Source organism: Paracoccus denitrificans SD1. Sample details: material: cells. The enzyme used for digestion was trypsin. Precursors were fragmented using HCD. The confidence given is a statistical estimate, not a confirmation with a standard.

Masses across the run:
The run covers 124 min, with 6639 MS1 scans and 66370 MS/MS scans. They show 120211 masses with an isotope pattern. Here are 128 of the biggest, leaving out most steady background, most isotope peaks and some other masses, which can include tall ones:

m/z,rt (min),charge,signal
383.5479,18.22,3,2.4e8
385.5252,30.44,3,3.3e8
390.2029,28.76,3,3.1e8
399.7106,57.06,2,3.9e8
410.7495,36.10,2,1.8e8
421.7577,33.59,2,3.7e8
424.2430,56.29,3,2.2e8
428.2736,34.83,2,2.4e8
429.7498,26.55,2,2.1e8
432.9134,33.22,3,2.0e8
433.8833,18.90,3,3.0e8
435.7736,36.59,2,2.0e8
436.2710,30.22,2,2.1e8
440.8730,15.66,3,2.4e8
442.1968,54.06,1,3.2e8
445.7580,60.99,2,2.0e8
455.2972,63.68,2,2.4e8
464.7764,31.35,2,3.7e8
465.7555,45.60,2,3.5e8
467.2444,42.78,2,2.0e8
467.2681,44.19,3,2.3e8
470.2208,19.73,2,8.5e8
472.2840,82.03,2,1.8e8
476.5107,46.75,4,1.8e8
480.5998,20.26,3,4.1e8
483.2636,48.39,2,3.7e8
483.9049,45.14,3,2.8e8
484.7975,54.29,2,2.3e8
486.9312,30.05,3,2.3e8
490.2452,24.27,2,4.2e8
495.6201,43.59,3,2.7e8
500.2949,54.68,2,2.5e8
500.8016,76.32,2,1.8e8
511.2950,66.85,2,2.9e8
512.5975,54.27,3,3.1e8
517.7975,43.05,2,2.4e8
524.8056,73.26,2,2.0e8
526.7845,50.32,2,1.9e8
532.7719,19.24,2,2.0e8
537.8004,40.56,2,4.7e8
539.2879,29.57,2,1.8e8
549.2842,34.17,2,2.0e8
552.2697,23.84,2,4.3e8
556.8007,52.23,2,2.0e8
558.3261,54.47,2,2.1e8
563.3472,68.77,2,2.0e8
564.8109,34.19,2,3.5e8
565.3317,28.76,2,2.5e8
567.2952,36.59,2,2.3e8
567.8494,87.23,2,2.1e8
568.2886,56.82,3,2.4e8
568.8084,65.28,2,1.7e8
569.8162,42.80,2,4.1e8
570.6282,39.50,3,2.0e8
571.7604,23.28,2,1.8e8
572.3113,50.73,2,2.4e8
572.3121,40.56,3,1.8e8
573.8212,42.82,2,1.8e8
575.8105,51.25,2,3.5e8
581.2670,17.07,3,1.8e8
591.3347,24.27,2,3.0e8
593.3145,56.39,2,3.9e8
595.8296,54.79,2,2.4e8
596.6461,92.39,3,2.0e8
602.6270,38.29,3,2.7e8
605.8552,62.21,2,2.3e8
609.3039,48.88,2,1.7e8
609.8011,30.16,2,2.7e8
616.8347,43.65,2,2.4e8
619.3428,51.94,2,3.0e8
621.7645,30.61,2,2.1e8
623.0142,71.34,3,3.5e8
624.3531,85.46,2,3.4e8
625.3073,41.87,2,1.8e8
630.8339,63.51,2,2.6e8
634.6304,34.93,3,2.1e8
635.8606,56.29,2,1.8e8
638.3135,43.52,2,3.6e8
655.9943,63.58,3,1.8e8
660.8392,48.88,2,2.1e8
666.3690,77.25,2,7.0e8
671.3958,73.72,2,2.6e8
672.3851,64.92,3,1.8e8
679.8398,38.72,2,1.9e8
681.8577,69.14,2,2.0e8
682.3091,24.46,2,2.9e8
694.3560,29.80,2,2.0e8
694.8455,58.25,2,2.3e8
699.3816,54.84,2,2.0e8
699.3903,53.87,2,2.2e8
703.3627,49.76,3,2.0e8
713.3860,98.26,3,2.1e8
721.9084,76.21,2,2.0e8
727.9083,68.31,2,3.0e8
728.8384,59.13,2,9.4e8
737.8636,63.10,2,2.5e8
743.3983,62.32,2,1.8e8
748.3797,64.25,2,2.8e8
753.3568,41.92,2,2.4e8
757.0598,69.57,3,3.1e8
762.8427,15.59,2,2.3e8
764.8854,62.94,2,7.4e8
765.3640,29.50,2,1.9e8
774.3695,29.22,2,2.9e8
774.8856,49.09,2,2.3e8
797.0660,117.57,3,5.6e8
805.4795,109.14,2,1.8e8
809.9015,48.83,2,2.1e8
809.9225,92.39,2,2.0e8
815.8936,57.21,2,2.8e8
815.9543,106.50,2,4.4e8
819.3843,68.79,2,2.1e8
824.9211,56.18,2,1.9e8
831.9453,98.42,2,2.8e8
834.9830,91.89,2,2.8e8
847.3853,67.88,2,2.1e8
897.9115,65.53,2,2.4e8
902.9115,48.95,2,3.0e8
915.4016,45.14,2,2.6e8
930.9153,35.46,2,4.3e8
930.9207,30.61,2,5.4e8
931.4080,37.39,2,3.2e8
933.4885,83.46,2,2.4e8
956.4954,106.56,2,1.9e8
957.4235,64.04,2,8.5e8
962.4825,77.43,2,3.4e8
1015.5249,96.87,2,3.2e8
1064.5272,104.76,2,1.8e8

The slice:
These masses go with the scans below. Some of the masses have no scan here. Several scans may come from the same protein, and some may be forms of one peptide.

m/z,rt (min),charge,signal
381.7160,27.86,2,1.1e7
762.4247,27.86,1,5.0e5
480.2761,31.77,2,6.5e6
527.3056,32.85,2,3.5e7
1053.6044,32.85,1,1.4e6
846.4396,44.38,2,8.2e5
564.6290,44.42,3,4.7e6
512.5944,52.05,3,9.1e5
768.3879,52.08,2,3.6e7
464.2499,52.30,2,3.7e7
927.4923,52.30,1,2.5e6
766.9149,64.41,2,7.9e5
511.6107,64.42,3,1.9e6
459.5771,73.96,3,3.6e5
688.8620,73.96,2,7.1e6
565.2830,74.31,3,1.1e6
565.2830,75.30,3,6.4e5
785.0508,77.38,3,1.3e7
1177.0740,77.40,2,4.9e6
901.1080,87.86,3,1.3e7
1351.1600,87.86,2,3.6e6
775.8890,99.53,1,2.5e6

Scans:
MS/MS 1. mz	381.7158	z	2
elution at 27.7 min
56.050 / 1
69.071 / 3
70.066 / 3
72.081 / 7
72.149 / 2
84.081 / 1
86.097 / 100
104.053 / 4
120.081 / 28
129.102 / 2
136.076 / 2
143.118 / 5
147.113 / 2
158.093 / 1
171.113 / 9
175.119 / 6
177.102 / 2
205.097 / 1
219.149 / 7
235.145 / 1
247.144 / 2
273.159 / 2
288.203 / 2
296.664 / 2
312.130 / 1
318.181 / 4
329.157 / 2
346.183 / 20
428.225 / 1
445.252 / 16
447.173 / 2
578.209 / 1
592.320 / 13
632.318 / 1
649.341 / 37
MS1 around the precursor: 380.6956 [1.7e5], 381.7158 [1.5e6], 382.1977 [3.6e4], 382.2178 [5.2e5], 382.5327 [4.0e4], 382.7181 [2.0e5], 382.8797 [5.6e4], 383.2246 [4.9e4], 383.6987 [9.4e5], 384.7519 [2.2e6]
Explained peaks:
| m/z | ion |
|---|---|
| 175.12 | y1 +R |
| 346.18 | y3 +GN |
| 445.25 | y4 +V |
| 592.32 | y5 +F |
| 296.66 | y5++ |
| 649.34 | y6 +G |
| 171.11 | b2 +IG |
| 318.18 | b3 +F |
| 158.09 | y1-NH3 |
| 329.16 | y3-NH3 |
| 428.23 | y4-NH3 |
| 632.32 | y6-NH3 |
| 143.12 | a2 |
| 177.10 | internal-GF-CO |
| 205.10 | internal-GF |
| 219.15 | internal-FV-CO |
| 247.14 | internal-FV |
| 72.08 | V immonium |
| 86.10 | L/I immonium |
| 120.08 | F immonium |
Candidates: {"IGFVGNR": "99%"}
Source protein: Outer membrane protein assembly factor BamA (bamA, A1B971)

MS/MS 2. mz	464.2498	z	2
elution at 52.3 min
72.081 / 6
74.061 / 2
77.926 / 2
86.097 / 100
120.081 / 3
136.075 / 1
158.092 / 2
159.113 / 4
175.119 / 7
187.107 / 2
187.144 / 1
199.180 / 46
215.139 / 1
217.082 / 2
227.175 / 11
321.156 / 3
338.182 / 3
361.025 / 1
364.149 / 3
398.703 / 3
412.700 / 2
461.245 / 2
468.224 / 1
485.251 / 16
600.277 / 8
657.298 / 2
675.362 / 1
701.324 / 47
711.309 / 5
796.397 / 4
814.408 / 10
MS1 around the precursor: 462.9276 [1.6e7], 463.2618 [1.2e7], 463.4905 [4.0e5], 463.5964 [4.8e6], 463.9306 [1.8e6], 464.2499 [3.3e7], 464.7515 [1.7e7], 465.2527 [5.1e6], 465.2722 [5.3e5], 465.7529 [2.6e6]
Explained peaks:
| m/z | ion |
|---|---|
| 175.12 | y1 +R |
| 338.18 | y2 +Y |
| 485.25 | y3 +F |
| 600.28 | y4 +D |
| 701.32 | y5 +T |
| 814.41 | y6 +L |
| 227.18 | b2 +LL |
| 158.09 | y1-NH3 |
| 321.16 | y2-NH3 |
| 468.22 | y3-NH3 |
| 796.40 | y6-H2O |
| 398.70 | y6-H2O++ |
| 199.18 | a2 |
| 187.14 | internal-LT-CO |
| 215.14 | internal-LT |
| 217.08 | internal-TD |
| 364.15 | internal-TDF |
| 74.06 | T immonium |
| 86.10 | L/I immonium |
| 120.08 | F immonium |
| 136.08 | Y immonium |
Candidates: {"LLTDFYR": "99%"}
Source protein: Outer membrane protein assembly factor BamA (bamA, A1B971)

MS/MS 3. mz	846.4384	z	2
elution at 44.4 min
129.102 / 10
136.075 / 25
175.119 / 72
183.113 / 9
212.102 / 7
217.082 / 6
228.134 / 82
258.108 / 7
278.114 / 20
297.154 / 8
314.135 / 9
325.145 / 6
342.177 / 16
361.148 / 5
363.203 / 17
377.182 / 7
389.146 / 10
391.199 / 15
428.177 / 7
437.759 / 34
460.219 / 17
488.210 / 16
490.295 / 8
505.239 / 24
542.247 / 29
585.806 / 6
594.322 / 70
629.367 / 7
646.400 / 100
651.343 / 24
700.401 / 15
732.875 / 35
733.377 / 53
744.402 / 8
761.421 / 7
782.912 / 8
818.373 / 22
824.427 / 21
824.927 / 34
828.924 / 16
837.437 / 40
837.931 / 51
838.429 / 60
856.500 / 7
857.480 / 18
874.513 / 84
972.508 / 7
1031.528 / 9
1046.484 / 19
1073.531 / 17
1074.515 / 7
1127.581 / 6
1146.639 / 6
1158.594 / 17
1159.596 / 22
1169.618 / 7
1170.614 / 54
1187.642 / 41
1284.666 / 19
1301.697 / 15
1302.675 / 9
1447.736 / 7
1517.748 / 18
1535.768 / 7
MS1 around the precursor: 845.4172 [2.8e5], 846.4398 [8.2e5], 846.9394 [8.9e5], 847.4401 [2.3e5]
Explained peaks:
| m/z | ion |
|---|---|
| 175.12 | y1 +R |
| 646.40 | y5 |
| 761.42 | y6 +D |
| 874.51 | y7 +I |
| 437.76 | y7++ |
| 1187.64 | y10 +PTD |
| 594.32 | y10++ |
| 1301.70 | y11 +N |
| 651.34 | y11++ |
| 732.88 | y12++ +Y |
| 228.13 | b3 +GAV |
| 391.20 | b4 +Y |
| 505.24 | b5 +N |
| 818.37 | b8 +PTD |
| 1046.48 | b10 +ID |
| 1517.75 | b14 |
| 629.37 | y5-NH3 |
| 744.40 | y6-NH3 |
| 856.50 | y7-H2O |
| 857.48 | y7-NH3 |
| 972.51 | y8-NH3 |
| 1169.62 | y10-H2O |
| 1170.61 | y10-NH3 |
| 585.81 | y10-NH3++ |
| 1284.67 | y11-NH3 |
| 1447.74 | y12-NH3 |
| 488.21 | b5-NH3 |
| 363.20 | a4 |
| 837.44 | precursor-H2O++ |
| 837.93 | precursor-NH3++ |
| 212.10 | internal-NP |
| 217.08 | internal-TD |
| 278.11 | internal-YN |
| 314.14 | internal-PTD |
| 377.18 | internal-VYN |
| 428.18 | internal-NPTD |
| 542.25 | internal-PTDID |
| 136.08 | Y immonium |
| 733.38 | y12++ iso1 |
| 838.43 | precursor-NH3++ iso1 |
Candidates: {"GAVYNPTDIDTTIRR": "99%"}
Source protein: Outer membrane protein assembly factor BamA (bamA, A1B971)

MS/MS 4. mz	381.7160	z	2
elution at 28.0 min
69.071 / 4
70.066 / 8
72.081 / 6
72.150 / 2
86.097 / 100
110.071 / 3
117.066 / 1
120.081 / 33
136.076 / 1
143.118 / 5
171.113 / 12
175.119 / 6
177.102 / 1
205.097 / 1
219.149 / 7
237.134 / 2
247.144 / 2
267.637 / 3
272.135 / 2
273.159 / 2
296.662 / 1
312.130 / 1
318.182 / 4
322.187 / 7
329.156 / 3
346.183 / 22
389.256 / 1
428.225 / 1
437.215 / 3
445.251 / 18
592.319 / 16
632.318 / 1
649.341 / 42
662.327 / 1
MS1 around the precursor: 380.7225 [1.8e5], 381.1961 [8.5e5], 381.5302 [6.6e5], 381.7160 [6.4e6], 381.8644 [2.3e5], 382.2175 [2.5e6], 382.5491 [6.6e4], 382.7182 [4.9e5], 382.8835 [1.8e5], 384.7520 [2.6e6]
Same precursor as scan 1 and at about the same time. The peaks in common include scan 1's b2, b3, y1, y3, y4, y5, y5++ and y6.
Explained peaks:
| m/z | ion |
|---|---|
| 175.12 | y1 +R |
| 346.18 | y3 +GN |
| 445.25 | y4 +V |
| 592.32 | y5 +F |
| 296.66 | y5++ |
| 649.34 | y6 +G |
| 171.11 | b2 +IG |
| 318.18 | b3 +F |
| 272.14 | y2-NH3 |
| 329.16 | y3-NH3 |
| 428.23 | y4-NH3 |
| 632.32 | y6-NH3 |
| 143.12 | a2 |
| 177.10 | internal-GF-CO |
| 205.10 | internal-GF |
| 219.15 | internal-FV-CO |
| 247.14 | internal-FV |
| 72.08 | V immonium |
| 86.10 | L/I immonium |
| 120.08 | F immonium |
Candidates: {"IGFVGNR": "99%"}
Source protein: Outer membrane protein assembly factor BamA (bamA, A1B971)

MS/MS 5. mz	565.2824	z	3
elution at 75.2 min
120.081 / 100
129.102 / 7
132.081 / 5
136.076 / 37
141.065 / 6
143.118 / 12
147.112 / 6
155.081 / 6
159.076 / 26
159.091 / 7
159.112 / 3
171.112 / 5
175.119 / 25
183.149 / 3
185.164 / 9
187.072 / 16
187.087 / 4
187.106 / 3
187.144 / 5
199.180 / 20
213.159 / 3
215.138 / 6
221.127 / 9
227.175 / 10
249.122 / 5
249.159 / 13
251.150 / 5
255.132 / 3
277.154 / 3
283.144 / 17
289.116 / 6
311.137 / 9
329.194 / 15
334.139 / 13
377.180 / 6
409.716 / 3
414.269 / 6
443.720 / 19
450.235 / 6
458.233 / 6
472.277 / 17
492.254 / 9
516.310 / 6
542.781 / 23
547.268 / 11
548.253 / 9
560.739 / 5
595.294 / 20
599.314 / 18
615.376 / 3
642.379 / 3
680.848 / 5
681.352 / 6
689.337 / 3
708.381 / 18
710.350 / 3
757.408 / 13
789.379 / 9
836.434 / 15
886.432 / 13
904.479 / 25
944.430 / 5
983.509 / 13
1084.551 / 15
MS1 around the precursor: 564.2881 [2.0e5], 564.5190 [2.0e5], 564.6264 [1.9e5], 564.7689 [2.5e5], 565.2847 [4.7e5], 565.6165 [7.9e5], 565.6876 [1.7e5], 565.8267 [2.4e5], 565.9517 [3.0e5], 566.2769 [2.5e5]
Explained peaks:
| m/z | ion |
|---|---|
| 175.12 | y1 +R |
| 329.19 | y3 +GP |
| 458.23 | y4 +E |
| 595.29 | y5 +H |
| 708.38 | y6 +I |
| 836.43 | y7 +Q |
| 983.51 | y8 +F |
| 492.25 | y8++ |
| 1084.55 | y9 +T |
| 542.78 | y9++ |
| 599.31 | y10++ +I |
| 680.85 | y11++ +Y |
| 187.07 | b2 +DA |
| 334.14 | b3 +F |
| 409.72 | y7-H2O++ |
| 159.08 | a2 |
| 155.08 | internal-GP |
| 187.14 | internal-IT-CO |
| 215.14 | internal-IT |
| 221.13 | internal-TF-CO |
| 249.12 | internal-TF |
| 249.16 | internal-YI-CO |
| 251.15 | internal-IH |
| 277.15 | internal-YI |
| 283.14 | internal-FY-CO |
| 311.14 | internal-FY |
| 377.18 | internal-TFQ |
| 120.08 | F immonium |
| 136.08 | Y immonium |
| 681.35 | y11++ iso1 |
Candidates: {"DAFYITFQIHEGPR": "99%"}
Source protein: Outer membrane protein assembly factor BamA (bamA, A1B971)

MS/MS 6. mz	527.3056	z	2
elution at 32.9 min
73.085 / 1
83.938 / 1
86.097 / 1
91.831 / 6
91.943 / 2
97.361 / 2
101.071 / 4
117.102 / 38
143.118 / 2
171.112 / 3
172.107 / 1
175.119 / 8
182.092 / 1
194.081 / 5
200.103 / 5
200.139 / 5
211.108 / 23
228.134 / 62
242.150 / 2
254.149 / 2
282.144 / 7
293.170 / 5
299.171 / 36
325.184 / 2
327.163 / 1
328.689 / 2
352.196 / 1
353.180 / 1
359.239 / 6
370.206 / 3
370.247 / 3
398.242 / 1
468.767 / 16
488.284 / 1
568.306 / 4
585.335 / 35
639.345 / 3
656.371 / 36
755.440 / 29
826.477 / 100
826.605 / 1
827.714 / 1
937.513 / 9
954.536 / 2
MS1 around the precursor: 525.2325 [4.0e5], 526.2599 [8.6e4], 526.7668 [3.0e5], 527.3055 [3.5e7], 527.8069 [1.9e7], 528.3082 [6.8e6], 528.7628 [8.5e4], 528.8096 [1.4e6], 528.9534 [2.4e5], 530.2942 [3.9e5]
Explained peaks:
| m/z | ion |
|---|---|
| 175.12 | y1 +R |
| 359.24 | y3 +LA |
| 488.28 | y4 +E |
| 585.34 | y5 +P |
| 293.17 | y5++ |
| 656.37 | y6 +A |
| 328.69 | y6++ |
| 755.44 | y7 +V |
| 826.48 | y8 +A |
| 954.54 | y9 +Q |
| 228.13 | b2 +VQ |
| 299.17 | b3 +A |
| 398.24 | b4 +V |
| 568.31 | y5-NH3 |
| 639.35 | y6-NH3 |
| 937.51 | y9-NH3 |
| 468.77 | y9-H2O++ |
| 211.11 | b2-NH3 |
| 282.14 | b3-NH3 |
| 200.14 | a2 |
| 370.25 | a4 |
| 143.12 | internal-AV-CO |
| 171.11 | internal-AV |
| 172.11 | internal-QA-CO |
| 200.10 | internal-QA |
| 242.15 | internal-AVA |
| 370.21 | internal-QAVA |
| 86.10 | L/I immonium |
| 101.07 | Q immonium |
Candidates: {"VQAVAPELAR": "99%"}
Source protein: Outer membrane protein assembly factor BamA (bamA, A1B971)

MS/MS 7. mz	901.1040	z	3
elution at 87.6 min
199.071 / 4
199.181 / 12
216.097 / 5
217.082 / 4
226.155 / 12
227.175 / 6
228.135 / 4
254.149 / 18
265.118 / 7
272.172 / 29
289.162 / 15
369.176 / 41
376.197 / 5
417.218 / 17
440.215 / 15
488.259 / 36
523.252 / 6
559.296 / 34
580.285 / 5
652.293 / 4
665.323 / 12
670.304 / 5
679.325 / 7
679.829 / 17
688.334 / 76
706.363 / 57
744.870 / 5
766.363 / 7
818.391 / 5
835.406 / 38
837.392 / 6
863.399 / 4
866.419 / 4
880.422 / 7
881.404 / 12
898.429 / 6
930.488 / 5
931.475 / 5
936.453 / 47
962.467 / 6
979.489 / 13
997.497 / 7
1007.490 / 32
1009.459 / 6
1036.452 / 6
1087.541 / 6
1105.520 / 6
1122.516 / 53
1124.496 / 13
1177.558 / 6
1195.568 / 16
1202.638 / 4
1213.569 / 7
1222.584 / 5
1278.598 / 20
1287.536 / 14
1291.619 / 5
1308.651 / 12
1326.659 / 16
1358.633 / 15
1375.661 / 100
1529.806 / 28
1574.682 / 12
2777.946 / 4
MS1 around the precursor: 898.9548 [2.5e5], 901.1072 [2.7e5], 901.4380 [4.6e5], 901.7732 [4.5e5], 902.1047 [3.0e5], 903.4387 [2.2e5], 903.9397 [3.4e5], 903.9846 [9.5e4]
Explained peaks:
| m/z | ion |
|---|---|
| 289.16 | y2 +NR |
| 417.22 | y3 +Q |
| 488.26 | y4 +A |
| 559.30 | y5 +A |
| 706.36 | y6 +F |
| 835.41 | y7 +E |
| 936.45 | y8 +T |
| 1007.49 | y9 +A |
| 1122.52 | y10 +D |
| 1278.60 | y12 +GV |
| 1375.66 | y13 +P |
| 688.33 | y13++ |
| 744.87 | y14++ +I |
| 265.12 | b2 +YT |
| 898.43 | b8 |
| 997.50 | b9 +V |
| 1213.57 | b11 +SE |
| 1326.66 | b12 +I |
| 1358.63 | y13-NH3 |
| 679.33 | y13-H2O++ |
| 665.32 | b6-H2O |
| 880.42 | b8-H2O |
| 881.40 | b8-NH3 |
| 979.49 | b9-H2O |
| 1195.57 | b11-H2O |
| 1308.65 | b12-H2O |
| 199.07 | internal-SE-H2O |
| 216.10 | internal-NT |
| 217.08 | internal-SE |
| 228.14 | internal-IN |
| 254.15 | internal-PGV |
| 369.18 | internal-PGVD |
| 440.22 | internal-PGVDA |
Candidates: {"YTFGTINTVSEIPGVDATEFAAQNR": "99%"}
Source protein: Outer membrane protein assembly factor BamA (bamA, A1B971)

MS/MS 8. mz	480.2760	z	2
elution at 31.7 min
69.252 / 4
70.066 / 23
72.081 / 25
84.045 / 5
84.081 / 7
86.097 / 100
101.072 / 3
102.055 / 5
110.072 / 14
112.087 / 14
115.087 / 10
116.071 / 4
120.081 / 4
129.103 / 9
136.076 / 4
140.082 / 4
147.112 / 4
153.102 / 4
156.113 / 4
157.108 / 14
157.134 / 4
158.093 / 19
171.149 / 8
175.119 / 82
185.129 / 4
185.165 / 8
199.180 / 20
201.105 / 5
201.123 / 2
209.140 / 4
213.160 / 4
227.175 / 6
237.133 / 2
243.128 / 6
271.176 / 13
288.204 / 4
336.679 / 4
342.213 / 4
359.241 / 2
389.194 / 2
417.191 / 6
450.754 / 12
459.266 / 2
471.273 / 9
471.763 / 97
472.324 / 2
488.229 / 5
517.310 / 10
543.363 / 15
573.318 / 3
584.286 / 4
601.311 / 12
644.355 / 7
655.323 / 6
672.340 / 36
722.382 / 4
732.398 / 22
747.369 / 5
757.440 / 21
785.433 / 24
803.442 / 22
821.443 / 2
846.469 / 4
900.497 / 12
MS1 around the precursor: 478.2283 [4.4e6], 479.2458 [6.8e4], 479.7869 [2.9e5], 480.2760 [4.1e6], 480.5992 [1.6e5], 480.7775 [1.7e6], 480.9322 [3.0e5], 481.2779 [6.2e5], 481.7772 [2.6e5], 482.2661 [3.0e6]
Explained peaks:
| m/z | ion |
|---|---|
| 175.12 | y1 +R |
| 288.20 | y2 +L |
| 359.24 | y3 +A |
| 472.32 | y4 +L |
| 543.36 | y5 +A |
| 803.44 | y7 +ME |
| 417.19 | b3 +RME |
| 488.23 | b4 +A |
| 601.31 | b5 +L |
| 336.68 | b6++ +A |
| 785.43 | b7 +L |
| 157.11 | y1-H2O |
| 158.09 | y1-NH3 |
| 271.18 | y2-NH3 |
| 342.21 | y3-NH3 |
| 584.29 | b5-NH3 |
| 655.32 | b6-NH3 |
| 389.19 | a3 |
| 573.32 | a5 |
| 757.44 | a7 |
| 471.27 | precursor-H2O++ |
| 471.76 | precursor-NH3++ |
| 157.13 | internal-AL-CO |
| 185.13 | internal-AL |
| 84.05 | E-H2O immonium |
| 86.10 | L/I immonium |
| 102.06 | E immonium |
| 112.09 | R-NH3 immonium |
Candidates: {"RMEALALR": "99%"}
Source protein: Outer membrane protein assembly factor BamA (bamA, A1B971)

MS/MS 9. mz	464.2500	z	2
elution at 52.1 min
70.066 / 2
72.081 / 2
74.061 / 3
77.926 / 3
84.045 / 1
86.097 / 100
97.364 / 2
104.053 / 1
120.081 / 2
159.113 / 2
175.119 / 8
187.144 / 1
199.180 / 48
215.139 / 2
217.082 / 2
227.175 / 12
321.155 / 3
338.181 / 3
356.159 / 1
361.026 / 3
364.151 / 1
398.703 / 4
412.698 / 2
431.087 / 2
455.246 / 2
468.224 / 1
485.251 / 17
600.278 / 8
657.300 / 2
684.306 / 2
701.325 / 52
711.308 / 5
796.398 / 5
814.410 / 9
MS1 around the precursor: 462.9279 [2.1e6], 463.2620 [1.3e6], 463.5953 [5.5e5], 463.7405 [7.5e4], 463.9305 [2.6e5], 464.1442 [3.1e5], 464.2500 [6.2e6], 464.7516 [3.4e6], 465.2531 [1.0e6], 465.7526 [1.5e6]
Same precursor as scan 2 and at about the same time. Recurring here: that scan's b2, y1, y2, y3, y4, y5 and y6.
Explained peaks:
| m/z | ion |
|---|---|
| 175.12 | y1 +R |
| 338.18 | y2 +Y |
| 485.25 | y3 +F |
| 600.28 | y4 +D |
| 701.33 | y5 +T |
| 814.41 | y6 +L |
| 227.18 | b2 +LL |
| 321.16 | y2-NH3 |
| 468.22 | y3-NH3 |
| 796.40 | y6-H2O |
| 398.70 | y6-H2O++ |
| 199.18 | a2 |
| 455.25 | precursor-H2O++ |
| 187.14 | internal-LT-CO |
| 215.14 | internal-LT |
| 217.08 | internal-TD |
| 364.15 | internal-TDF |
| 74.06 | T immonium |
| 86.10 | L/I immonium |
| 120.08 | F immonium |
Candidates: {"LLTDFYR": "99%"}
Source protein: Outer membrane protein assembly factor BamA (bamA, A1B971)

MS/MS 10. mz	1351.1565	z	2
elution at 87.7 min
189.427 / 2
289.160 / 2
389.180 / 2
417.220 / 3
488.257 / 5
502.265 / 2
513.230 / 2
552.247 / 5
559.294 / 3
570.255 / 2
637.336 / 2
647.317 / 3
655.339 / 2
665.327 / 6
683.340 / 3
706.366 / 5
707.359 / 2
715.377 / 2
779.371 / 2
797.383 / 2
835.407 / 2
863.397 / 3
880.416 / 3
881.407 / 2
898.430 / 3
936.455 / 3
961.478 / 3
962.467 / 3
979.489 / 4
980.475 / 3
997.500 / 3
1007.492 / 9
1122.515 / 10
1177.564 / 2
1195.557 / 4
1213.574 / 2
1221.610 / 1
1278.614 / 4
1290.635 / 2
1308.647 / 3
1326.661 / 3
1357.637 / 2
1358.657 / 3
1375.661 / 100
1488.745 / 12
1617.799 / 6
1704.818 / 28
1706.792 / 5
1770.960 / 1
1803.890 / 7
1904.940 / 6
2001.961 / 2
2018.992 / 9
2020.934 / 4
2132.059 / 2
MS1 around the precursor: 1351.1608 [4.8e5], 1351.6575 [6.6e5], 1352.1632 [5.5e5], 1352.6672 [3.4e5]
The same neutral mass as scan 7, in a different charge state and at about the same time. The peaks in common include scan 7's y5, y6, y7, y8, y9, y10, y12 and y13.
Explained peaks:
| m/z | ion |
|---|---|
| 289.16 | y2 +NR |
| 417.22 | y3 +Q |
| 488.26 | y4 +A |
| 559.29 | y5 +A |
| 706.37 | y6 +F |
| 835.41 | y7 +E |
| 936.46 | y8 +T |
| 1007.49 | y9 +A |
| 1122.52 | y10 +D |
| 1278.61 | y12 +GV |
| 1375.66 | y13 +P |
| 1488.75 | y14 +I |
| 1617.80 | y15 +E |
| 1704.82 | y16 +S |
| 1803.89 | y17 +V |
| 1904.94 | y18 +T |
| 2018.99 | y19 +N |
| 2132.06 | y20 +I |
| 570.26 | b5 |
| 683.34 | b6 +I |
| 797.38 | b7 +N |
| 898.43 | b8 +T |
| 997.50 | b9 +V |
| 1213.57 | b11 +SE |
| 1326.66 | b12 +I |
| 1357.64 | y13-H2O |
| 2001.96 | y19-NH3 |
| 552.25 | b5-H2O |
| 665.33 | b6-H2O |
| 779.37 | b7-H2O |
| 880.42 | b8-H2O |
| 881.41 | b8-NH3 |
| 979.49 | b9-H2O |
| 980.48 | b9-NH3 |
| 1195.56 | b11-H2O |
| 1308.65 | b12-H2O |
Candidates: {"YTFGTINTVSEIPGVDATEFAAQNR": "99%"}
Source protein: Outer membrane protein assembly factor BamA (bamA, A1B971)

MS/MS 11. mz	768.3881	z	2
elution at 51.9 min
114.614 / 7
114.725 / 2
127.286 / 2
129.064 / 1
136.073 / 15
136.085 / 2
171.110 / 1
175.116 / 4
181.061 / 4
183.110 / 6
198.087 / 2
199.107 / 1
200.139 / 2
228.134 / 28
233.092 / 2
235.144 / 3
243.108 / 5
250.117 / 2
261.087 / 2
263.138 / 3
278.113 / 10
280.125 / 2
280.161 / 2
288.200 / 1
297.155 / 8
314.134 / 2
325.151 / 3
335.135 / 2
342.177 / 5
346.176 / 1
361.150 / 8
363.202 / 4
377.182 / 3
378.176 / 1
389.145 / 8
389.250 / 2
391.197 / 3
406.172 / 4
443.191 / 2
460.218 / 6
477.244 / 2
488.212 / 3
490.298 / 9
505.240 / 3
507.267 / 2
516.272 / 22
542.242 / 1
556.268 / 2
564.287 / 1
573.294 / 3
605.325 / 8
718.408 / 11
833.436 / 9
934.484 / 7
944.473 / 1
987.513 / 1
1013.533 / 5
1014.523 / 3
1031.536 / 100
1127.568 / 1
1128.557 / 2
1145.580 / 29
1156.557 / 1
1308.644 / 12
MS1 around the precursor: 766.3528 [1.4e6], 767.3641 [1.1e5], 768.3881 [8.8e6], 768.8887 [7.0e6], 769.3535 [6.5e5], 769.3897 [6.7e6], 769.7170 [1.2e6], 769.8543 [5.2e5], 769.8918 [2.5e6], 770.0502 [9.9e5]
Against scan 3, the neutral mass is about 156.10 Da lighter. Recurring here: that scan's b3, b4, b5 and y1. Moved by the same mass, divided by the ion's charge: scan 3's y5 to 490.30 (y4 here), y6 to 605.33 (y5 here), y7 to 718.41 (y6 here), y10 to 1031.54 (y9 here), y10++ to 516.27 (y9++ here).
Explained peaks:
| m/z | ion |
|---|---|
| 175.12 | y1 +R |
| 288.20 | y2 +I |
| 389.25 | y3 +T |
| 490.30 | y4 +T |
| 605.33 | y5 +D |
| 718.41 | y6 +I |
| 833.44 | y7 +D |
| 934.48 | y8 +T |
| 1031.54 | y9 +P |
| 516.27 | y9++ |
| 1145.58 | y10 +N |
| 573.29 | y10++ |
| 1308.64 | y11 +Y |
| 129.06 | b2 +GA |
| 228.13 | b3 +V |
| 391.20 | b4 +Y |
| 505.24 | b5 +N |
| 1013.53 | y9-H2O |
| 507.27 | y9-H2O++ |
| 1127.57 | y10-H2O |
| 1128.56 | y10-NH3 |
| 564.29 | y10-H2O++ |
| 488.21 | b5-NH3 |
| 200.14 | a3 |
| 363.20 | a4 |
| 477.24 | a5 |
| 199.11 | internal-PT |
| 235.14 | internal-VY-CO |
| 250.12 | internal-YN-CO |
| 263.14 | internal-VY |
| 278.11 | internal-YN |
| 314.13 | internal-PTD |
| 377.18 | internal-VYN |
| 542.24 | internal-PTDID |
| 136.07 | Y immonium |
Candidates: {"GAVYNPTDIDTTIR": "99%"}
Source protein: Outer membrane protein assembly factor BamA (bamA, A1B971)

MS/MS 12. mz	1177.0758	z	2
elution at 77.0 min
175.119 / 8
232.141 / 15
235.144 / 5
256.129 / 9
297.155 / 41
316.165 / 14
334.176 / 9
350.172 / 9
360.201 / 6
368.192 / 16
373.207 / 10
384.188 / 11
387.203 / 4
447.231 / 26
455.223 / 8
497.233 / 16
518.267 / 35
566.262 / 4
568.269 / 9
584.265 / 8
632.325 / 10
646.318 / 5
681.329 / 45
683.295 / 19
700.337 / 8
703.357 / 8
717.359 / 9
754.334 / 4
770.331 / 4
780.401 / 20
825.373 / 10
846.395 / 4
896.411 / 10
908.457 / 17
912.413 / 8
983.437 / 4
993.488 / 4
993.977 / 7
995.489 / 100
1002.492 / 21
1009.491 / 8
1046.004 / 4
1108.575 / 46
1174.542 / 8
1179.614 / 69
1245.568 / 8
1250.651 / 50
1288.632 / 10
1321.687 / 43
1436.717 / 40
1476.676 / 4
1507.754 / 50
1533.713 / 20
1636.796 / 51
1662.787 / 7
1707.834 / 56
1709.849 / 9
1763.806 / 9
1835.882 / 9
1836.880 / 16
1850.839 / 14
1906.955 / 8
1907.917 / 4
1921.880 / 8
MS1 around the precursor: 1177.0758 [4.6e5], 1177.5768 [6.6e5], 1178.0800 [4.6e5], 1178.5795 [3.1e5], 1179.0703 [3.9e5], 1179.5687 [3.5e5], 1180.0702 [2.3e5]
Explained peaks:
| m/z | ion |
|---|---|
| 175.12 | y1 +R |
| 232.14 | y2 +G |
| 360.20 | y3 +Q |
| 681.33 | y6 +YAS |
| 780.40 | y7 +V |
| 908.46 | y8 +Q |
| 995.49 | y9 +S |
| 1108.58 | y10 +I |
| 1179.61 | y11 +A |
| 1250.65 | y12 +A |
| 1321.69 | y13 +A |
| 1436.72 | y14 +D |
| 1507.75 | y15 +A |
| 1636.80 | y16 +E |
| 1707.83 | y17 +A |
| 1002.49 | y20++ +PAQ |
| 1046.00 | y21++ +S |
| 350.17 | b3 +VYS |
| 447.23 | b4 +P |
| 518.27 | b5 +A |
| 646.32 | b6 +Q |
| 717.36 | b7 +A |
| 846.40 | b8 +E |
| 1174.54 | b12 |
| 1245.57 | b13 +A |
| 1835.88 | b18 |
| 993.49 | y20-H2O++ |
| 993.98 | y20-NH3++ |
| 700.34 | b7-NH3 |
| 235.14 | a2 |
| 256.13 | internal-SPA |
| 297.16 | internal-PAQ |
| 334.18 | internal-VYA |
| 368.19 | internal-PAQA |
| 384.19 | internal-SPAQ |
| 497.23 | internal-PAQAE |
| 1836.88 | b18 iso1 |
Candidates: {"VYSPAQAEADAAAISQVYASQGR": "99%"}
Source protein: Outer membrane protein assembly factor BamA (bamA, A1B971)

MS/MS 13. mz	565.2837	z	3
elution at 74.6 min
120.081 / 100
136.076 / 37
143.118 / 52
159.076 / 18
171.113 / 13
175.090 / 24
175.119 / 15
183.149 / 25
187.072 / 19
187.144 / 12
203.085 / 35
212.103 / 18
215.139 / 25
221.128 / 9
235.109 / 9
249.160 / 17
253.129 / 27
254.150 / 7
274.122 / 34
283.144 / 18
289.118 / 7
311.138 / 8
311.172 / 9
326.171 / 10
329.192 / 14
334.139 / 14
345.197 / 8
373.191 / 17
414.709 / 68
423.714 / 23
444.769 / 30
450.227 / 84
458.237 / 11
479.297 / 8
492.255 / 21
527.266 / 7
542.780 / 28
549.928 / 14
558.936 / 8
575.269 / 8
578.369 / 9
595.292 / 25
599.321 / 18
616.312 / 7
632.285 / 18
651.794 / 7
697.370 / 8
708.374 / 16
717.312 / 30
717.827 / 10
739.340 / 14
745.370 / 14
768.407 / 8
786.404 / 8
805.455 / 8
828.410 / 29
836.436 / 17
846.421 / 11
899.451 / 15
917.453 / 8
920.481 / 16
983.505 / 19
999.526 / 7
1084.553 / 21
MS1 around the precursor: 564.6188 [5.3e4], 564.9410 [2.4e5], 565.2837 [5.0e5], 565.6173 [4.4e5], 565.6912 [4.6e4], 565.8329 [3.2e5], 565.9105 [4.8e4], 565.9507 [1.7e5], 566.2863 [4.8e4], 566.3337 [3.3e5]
Same precursor as scan 5. Shared peaks include scan 5's y5, y6, y7, y8, y8++, y9, y9++ and y10++.
Explained peaks:
| m/z | ion |
|---|---|
| 175.12 | y1 +R |
| 329.19 | y3 +GP |
| 458.24 | y4 +E |
| 595.29 | y5 +H |
| 708.37 | y6 +I |
| 836.44 | y7 +Q |
| 983.51 | y8 +F |
| 492.26 | y8++ |
| 1084.55 | y9 +T |
| 542.78 | y9++ |
| 599.32 | y10++ +I |
| 187.07 | b2 +DA |
| 334.14 | b3 +F |
| 159.08 | a2 |
| 120.08 | F immonium |
| 136.08 | Y immonium |
Candidates: {"DAFYITFQIHEGPR": "99%"}
Source protein: Outer membrane protein assembly factor BamA (bamA, A1B971)

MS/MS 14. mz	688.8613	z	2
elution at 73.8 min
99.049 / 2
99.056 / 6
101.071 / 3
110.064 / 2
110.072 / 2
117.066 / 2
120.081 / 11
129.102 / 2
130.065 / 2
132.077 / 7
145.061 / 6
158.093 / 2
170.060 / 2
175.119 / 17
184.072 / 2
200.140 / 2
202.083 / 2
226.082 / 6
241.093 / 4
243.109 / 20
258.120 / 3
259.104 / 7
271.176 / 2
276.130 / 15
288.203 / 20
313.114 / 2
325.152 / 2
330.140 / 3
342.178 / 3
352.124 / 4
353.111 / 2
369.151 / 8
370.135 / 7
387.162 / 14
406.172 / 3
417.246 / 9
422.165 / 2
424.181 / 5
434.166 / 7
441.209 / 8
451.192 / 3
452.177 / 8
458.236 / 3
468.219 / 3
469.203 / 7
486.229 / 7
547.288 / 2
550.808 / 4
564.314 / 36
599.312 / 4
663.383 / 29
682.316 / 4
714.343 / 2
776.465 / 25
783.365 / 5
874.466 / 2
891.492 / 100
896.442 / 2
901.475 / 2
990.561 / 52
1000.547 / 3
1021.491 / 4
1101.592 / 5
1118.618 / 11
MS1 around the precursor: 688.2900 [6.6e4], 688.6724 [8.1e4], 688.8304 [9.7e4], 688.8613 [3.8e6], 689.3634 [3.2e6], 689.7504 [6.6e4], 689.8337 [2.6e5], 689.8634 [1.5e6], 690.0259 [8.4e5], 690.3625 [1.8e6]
Explained peaks:
| m/z | ion |
|---|---|
| 175.12 | y1 +R |
| 288.20 | y2 +I |
| 417.25 | y3 +E |
| 564.31 | y4 +F |
| 663.38 | y5 +V |
| 776.47 | y6 +L |
| 891.49 | y7 +D |
| 990.56 | y8 +V |
| 1118.62 | y9 +Q |
| 145.06 | b2 +GS |
| 259.10 | b3 +N |
| 387.16 | b4 +Q |
| 486.23 | b5 +V |
| 714.34 | b7 +DL |
| 158.09 | y1-NH3 |
| 271.18 | y2-NH3 |
| 547.29 | y4-NH3 |
| 874.47 | y7-NH3 |
| 1101.59 | y9-NH3 |
| 550.81 | y9-H2O++ |
| 241.09 | b3-H2O |
| 369.15 | b4-H2O |
| 370.14 | b4-NH3 |
| 468.22 | b5-H2O |
| 469.20 | b5-NH3 |
| 117.07 | a2 |
| 458.24 | a5 |
| 184.07 | internal-SN-H2O |
| 202.08 | internal-SN |
| 243.11 | internal-NQ |
| 330.14 | internal-SNQ |
| 342.18 | internal-NQV |
| 101.07 | Q immonium |
| 120.08 | F immonium |
Candidates: {"GSNQVDLVFEIR": "99%"}
Source protein: Outer membrane protein assembly factor BamA (bamA, A1B971)

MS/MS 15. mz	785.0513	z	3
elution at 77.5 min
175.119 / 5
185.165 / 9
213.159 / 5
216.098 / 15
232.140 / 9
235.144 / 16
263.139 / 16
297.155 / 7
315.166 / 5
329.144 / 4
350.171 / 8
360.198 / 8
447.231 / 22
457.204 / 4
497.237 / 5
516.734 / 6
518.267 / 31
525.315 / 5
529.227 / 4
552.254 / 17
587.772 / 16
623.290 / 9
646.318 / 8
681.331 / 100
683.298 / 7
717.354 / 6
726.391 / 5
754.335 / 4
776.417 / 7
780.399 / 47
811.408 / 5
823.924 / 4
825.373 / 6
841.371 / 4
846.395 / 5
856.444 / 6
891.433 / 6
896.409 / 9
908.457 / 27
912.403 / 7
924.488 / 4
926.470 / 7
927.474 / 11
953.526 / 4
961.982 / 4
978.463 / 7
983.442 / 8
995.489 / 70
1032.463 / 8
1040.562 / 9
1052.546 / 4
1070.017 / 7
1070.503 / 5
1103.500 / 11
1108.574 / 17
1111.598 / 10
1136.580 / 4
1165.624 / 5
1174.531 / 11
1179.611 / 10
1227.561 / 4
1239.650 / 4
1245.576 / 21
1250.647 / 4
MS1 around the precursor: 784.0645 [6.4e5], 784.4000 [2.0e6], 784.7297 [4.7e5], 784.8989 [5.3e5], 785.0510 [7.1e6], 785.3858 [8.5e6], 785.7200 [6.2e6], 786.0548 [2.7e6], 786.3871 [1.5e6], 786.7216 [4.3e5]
Same neutral mass as scan 12, at another charge and at about the same time. Recurring here: that scan's y3, y6, y7, y8, y9, y10, y11 and y12.
Explained peaks:
| m/z | ion |
|---|---|
| 175.12 | y1 +R |
| 232.14 | y2 +G |
| 360.20 | y3 +Q |
| 681.33 | y6 +YAS |
| 780.40 | y7 +V |
| 908.46 | y8 +Q |
| 995.49 | y9 +S |
| 1108.57 | y10 +I |
| 1179.61 | y11 +A |
| 1250.65 | y12 +A |
| 263.14 | b2 +VY |
| 350.17 | b3 +S |
| 646.32 | b6 +PAQ |
| 717.35 | b7 +A |
| 846.40 | b8 +E |
| 1032.46 | b10 +AD |
| 1103.50 | b11 +A |
| 1174.53 | b12 +A |
| 1245.58 | b13 +A |
| 891.43 | y8-NH3 |
| 978.46 | y9-NH3 |
| 1227.56 | b13-H2O |
| 235.14 | a2 |
| 216.10 | internal-SQ |
| 297.16 | internal-PAQ |
| 315.17 | internal-SQV |
| 497.24 | internal-PAQAE |
Candidates: {"VYSPAQAEADAAAISQVYASQGR": "99%"}
Source protein: Outer membrane protein assembly factor BamA (bamA, A1B971)
Apparently also in the isolation window: AAADGAALAEGVFFTR, 2+, precursor 783.90. Ions: b4 329.14, b6 457.20, y6 726.39, y8 926.47

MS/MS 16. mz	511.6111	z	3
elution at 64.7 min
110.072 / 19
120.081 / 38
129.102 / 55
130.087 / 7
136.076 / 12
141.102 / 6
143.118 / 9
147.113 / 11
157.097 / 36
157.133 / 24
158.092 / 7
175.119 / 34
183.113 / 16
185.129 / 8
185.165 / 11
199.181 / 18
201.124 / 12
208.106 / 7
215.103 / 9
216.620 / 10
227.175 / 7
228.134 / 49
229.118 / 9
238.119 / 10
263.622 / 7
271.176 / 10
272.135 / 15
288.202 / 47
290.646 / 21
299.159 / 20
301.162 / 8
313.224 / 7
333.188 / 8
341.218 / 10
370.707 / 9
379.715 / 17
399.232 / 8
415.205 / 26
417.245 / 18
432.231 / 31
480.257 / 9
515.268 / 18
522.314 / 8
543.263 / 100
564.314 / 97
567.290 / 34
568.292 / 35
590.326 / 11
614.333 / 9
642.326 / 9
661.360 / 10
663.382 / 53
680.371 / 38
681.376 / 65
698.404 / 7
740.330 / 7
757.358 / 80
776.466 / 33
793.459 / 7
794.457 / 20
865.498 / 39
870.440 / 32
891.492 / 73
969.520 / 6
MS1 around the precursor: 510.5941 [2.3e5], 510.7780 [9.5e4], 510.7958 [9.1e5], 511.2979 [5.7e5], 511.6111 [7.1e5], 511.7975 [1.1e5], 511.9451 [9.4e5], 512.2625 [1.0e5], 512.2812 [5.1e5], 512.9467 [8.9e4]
Compared with scan 14, the neutral mass is about 156.10 Da heavier. The peaks in common include scan 14's y1, y2, y3, y4, y5, y6 and y7. Moved by the same mass: that scan's b2 to 301.16 (b3 here), b3 to 415.21 (b4 here), b4 to 543.26 (b5 here), b5 to 642.33 (b6 here), b7 to 870.44 (b8 here).
Explained peaks:
| m/z | ion |
|---|---|
| 175.12 | y1 +R |
| 288.20 | y2 +I |
| 417.25 | y3 +E |
| 564.31 | y4 +F |
| 663.38 | y5 +V |
| 776.47 | y6 +L |
| 891.49 | y7 +D |
| 301.16 | b3 +RGS |
| 415.21 | b4 +N |
| 208.11 | b4++ |
| 543.26 | b5 +Q |
| 272.14 | b5++ |
| 642.33 | b6 +V |
| 757.36 | b7 +D |
| 870.44 | b8 +L |
| 158.09 | y1-NH3 |
| 271.18 | y2-NH3 |
| 399.23 | y3-H2O |
| 263.62 | b5-NH3++ |
| 740.33 | b7-NH3 |
| 515.27 | a5 |
| 614.33 | a6 |
| 201.12 | internal-DL-CO |
| 215.10 | internal-VD |
| 229.12 | internal-DL |
| 120.08 | F immonium |
Candidates: {"RGSNQVDLVFEIR": "99%"}
Source protein: Outer membrane protein assembly factor BamA (bamA, A1B971)
Apparently also in the isolation window: GVAILSFGTR, 2+, precursor 510.80. Ions: b2 157.10, b3 228.13, y3 333.19, b4 341.22, y4 480.26, y5 567.29, y6 680.37, y7 793.46

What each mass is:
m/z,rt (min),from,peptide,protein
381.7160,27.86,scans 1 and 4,IGFVGNR,bamA
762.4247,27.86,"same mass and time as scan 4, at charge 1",IGFVGNR,bamA
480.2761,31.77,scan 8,RMEALALR,bamA
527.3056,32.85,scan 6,VQAVAPELAR,bamA
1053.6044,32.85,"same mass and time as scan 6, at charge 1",VQAVAPELAR,bamA
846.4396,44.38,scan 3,GAVYNPTDIDTTIRR,bamA
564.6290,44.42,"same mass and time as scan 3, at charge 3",GAVYNPTDIDTTIRR,bamA
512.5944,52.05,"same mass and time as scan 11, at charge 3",GAVYNPTDIDTTIR,bamA
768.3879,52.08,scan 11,GAVYNPTDIDTTIR,bamA
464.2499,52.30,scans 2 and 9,LLTDFYR,bamA
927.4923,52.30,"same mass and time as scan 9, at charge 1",LLTDFYR,bamA
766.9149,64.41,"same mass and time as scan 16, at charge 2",RGSNQVDLVFEIR,bamA
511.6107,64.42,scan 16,RGSNQVDLVFEIR,bamA
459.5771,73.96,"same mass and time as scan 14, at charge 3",GSNQVDLVFEIR,bamA
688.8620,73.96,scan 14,GSNQVDLVFEIR,bamA
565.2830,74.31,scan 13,DAFYITFQIHEGPR,bamA
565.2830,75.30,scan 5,DAFYITFQIHEGPR,bamA
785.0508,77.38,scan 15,VYSPAQAEADAAAISQVYASQGR,bamA
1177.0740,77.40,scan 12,VYSPAQAEADAAAISQVYASQGR,bamA
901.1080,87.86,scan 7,YTFGTINTVSEIPGVDATEFAAQNR,bamA
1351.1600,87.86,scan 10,YTFGTINTVSEIPGVDATEFAAQNR,bamA
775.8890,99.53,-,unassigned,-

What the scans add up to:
- Scans 1, 2, 3, 4, 5, 6, 7, 8, 9, 10, 11, 12, 13, 14, 15 and 16: 11 peptides of Outer membrane protein assembly factor BamA (bamA, A1B971). These scans cover residues 130-152, 164-176, 186-192, 231-237, 246-255, 258-296 and 300-321 of its 782 residues.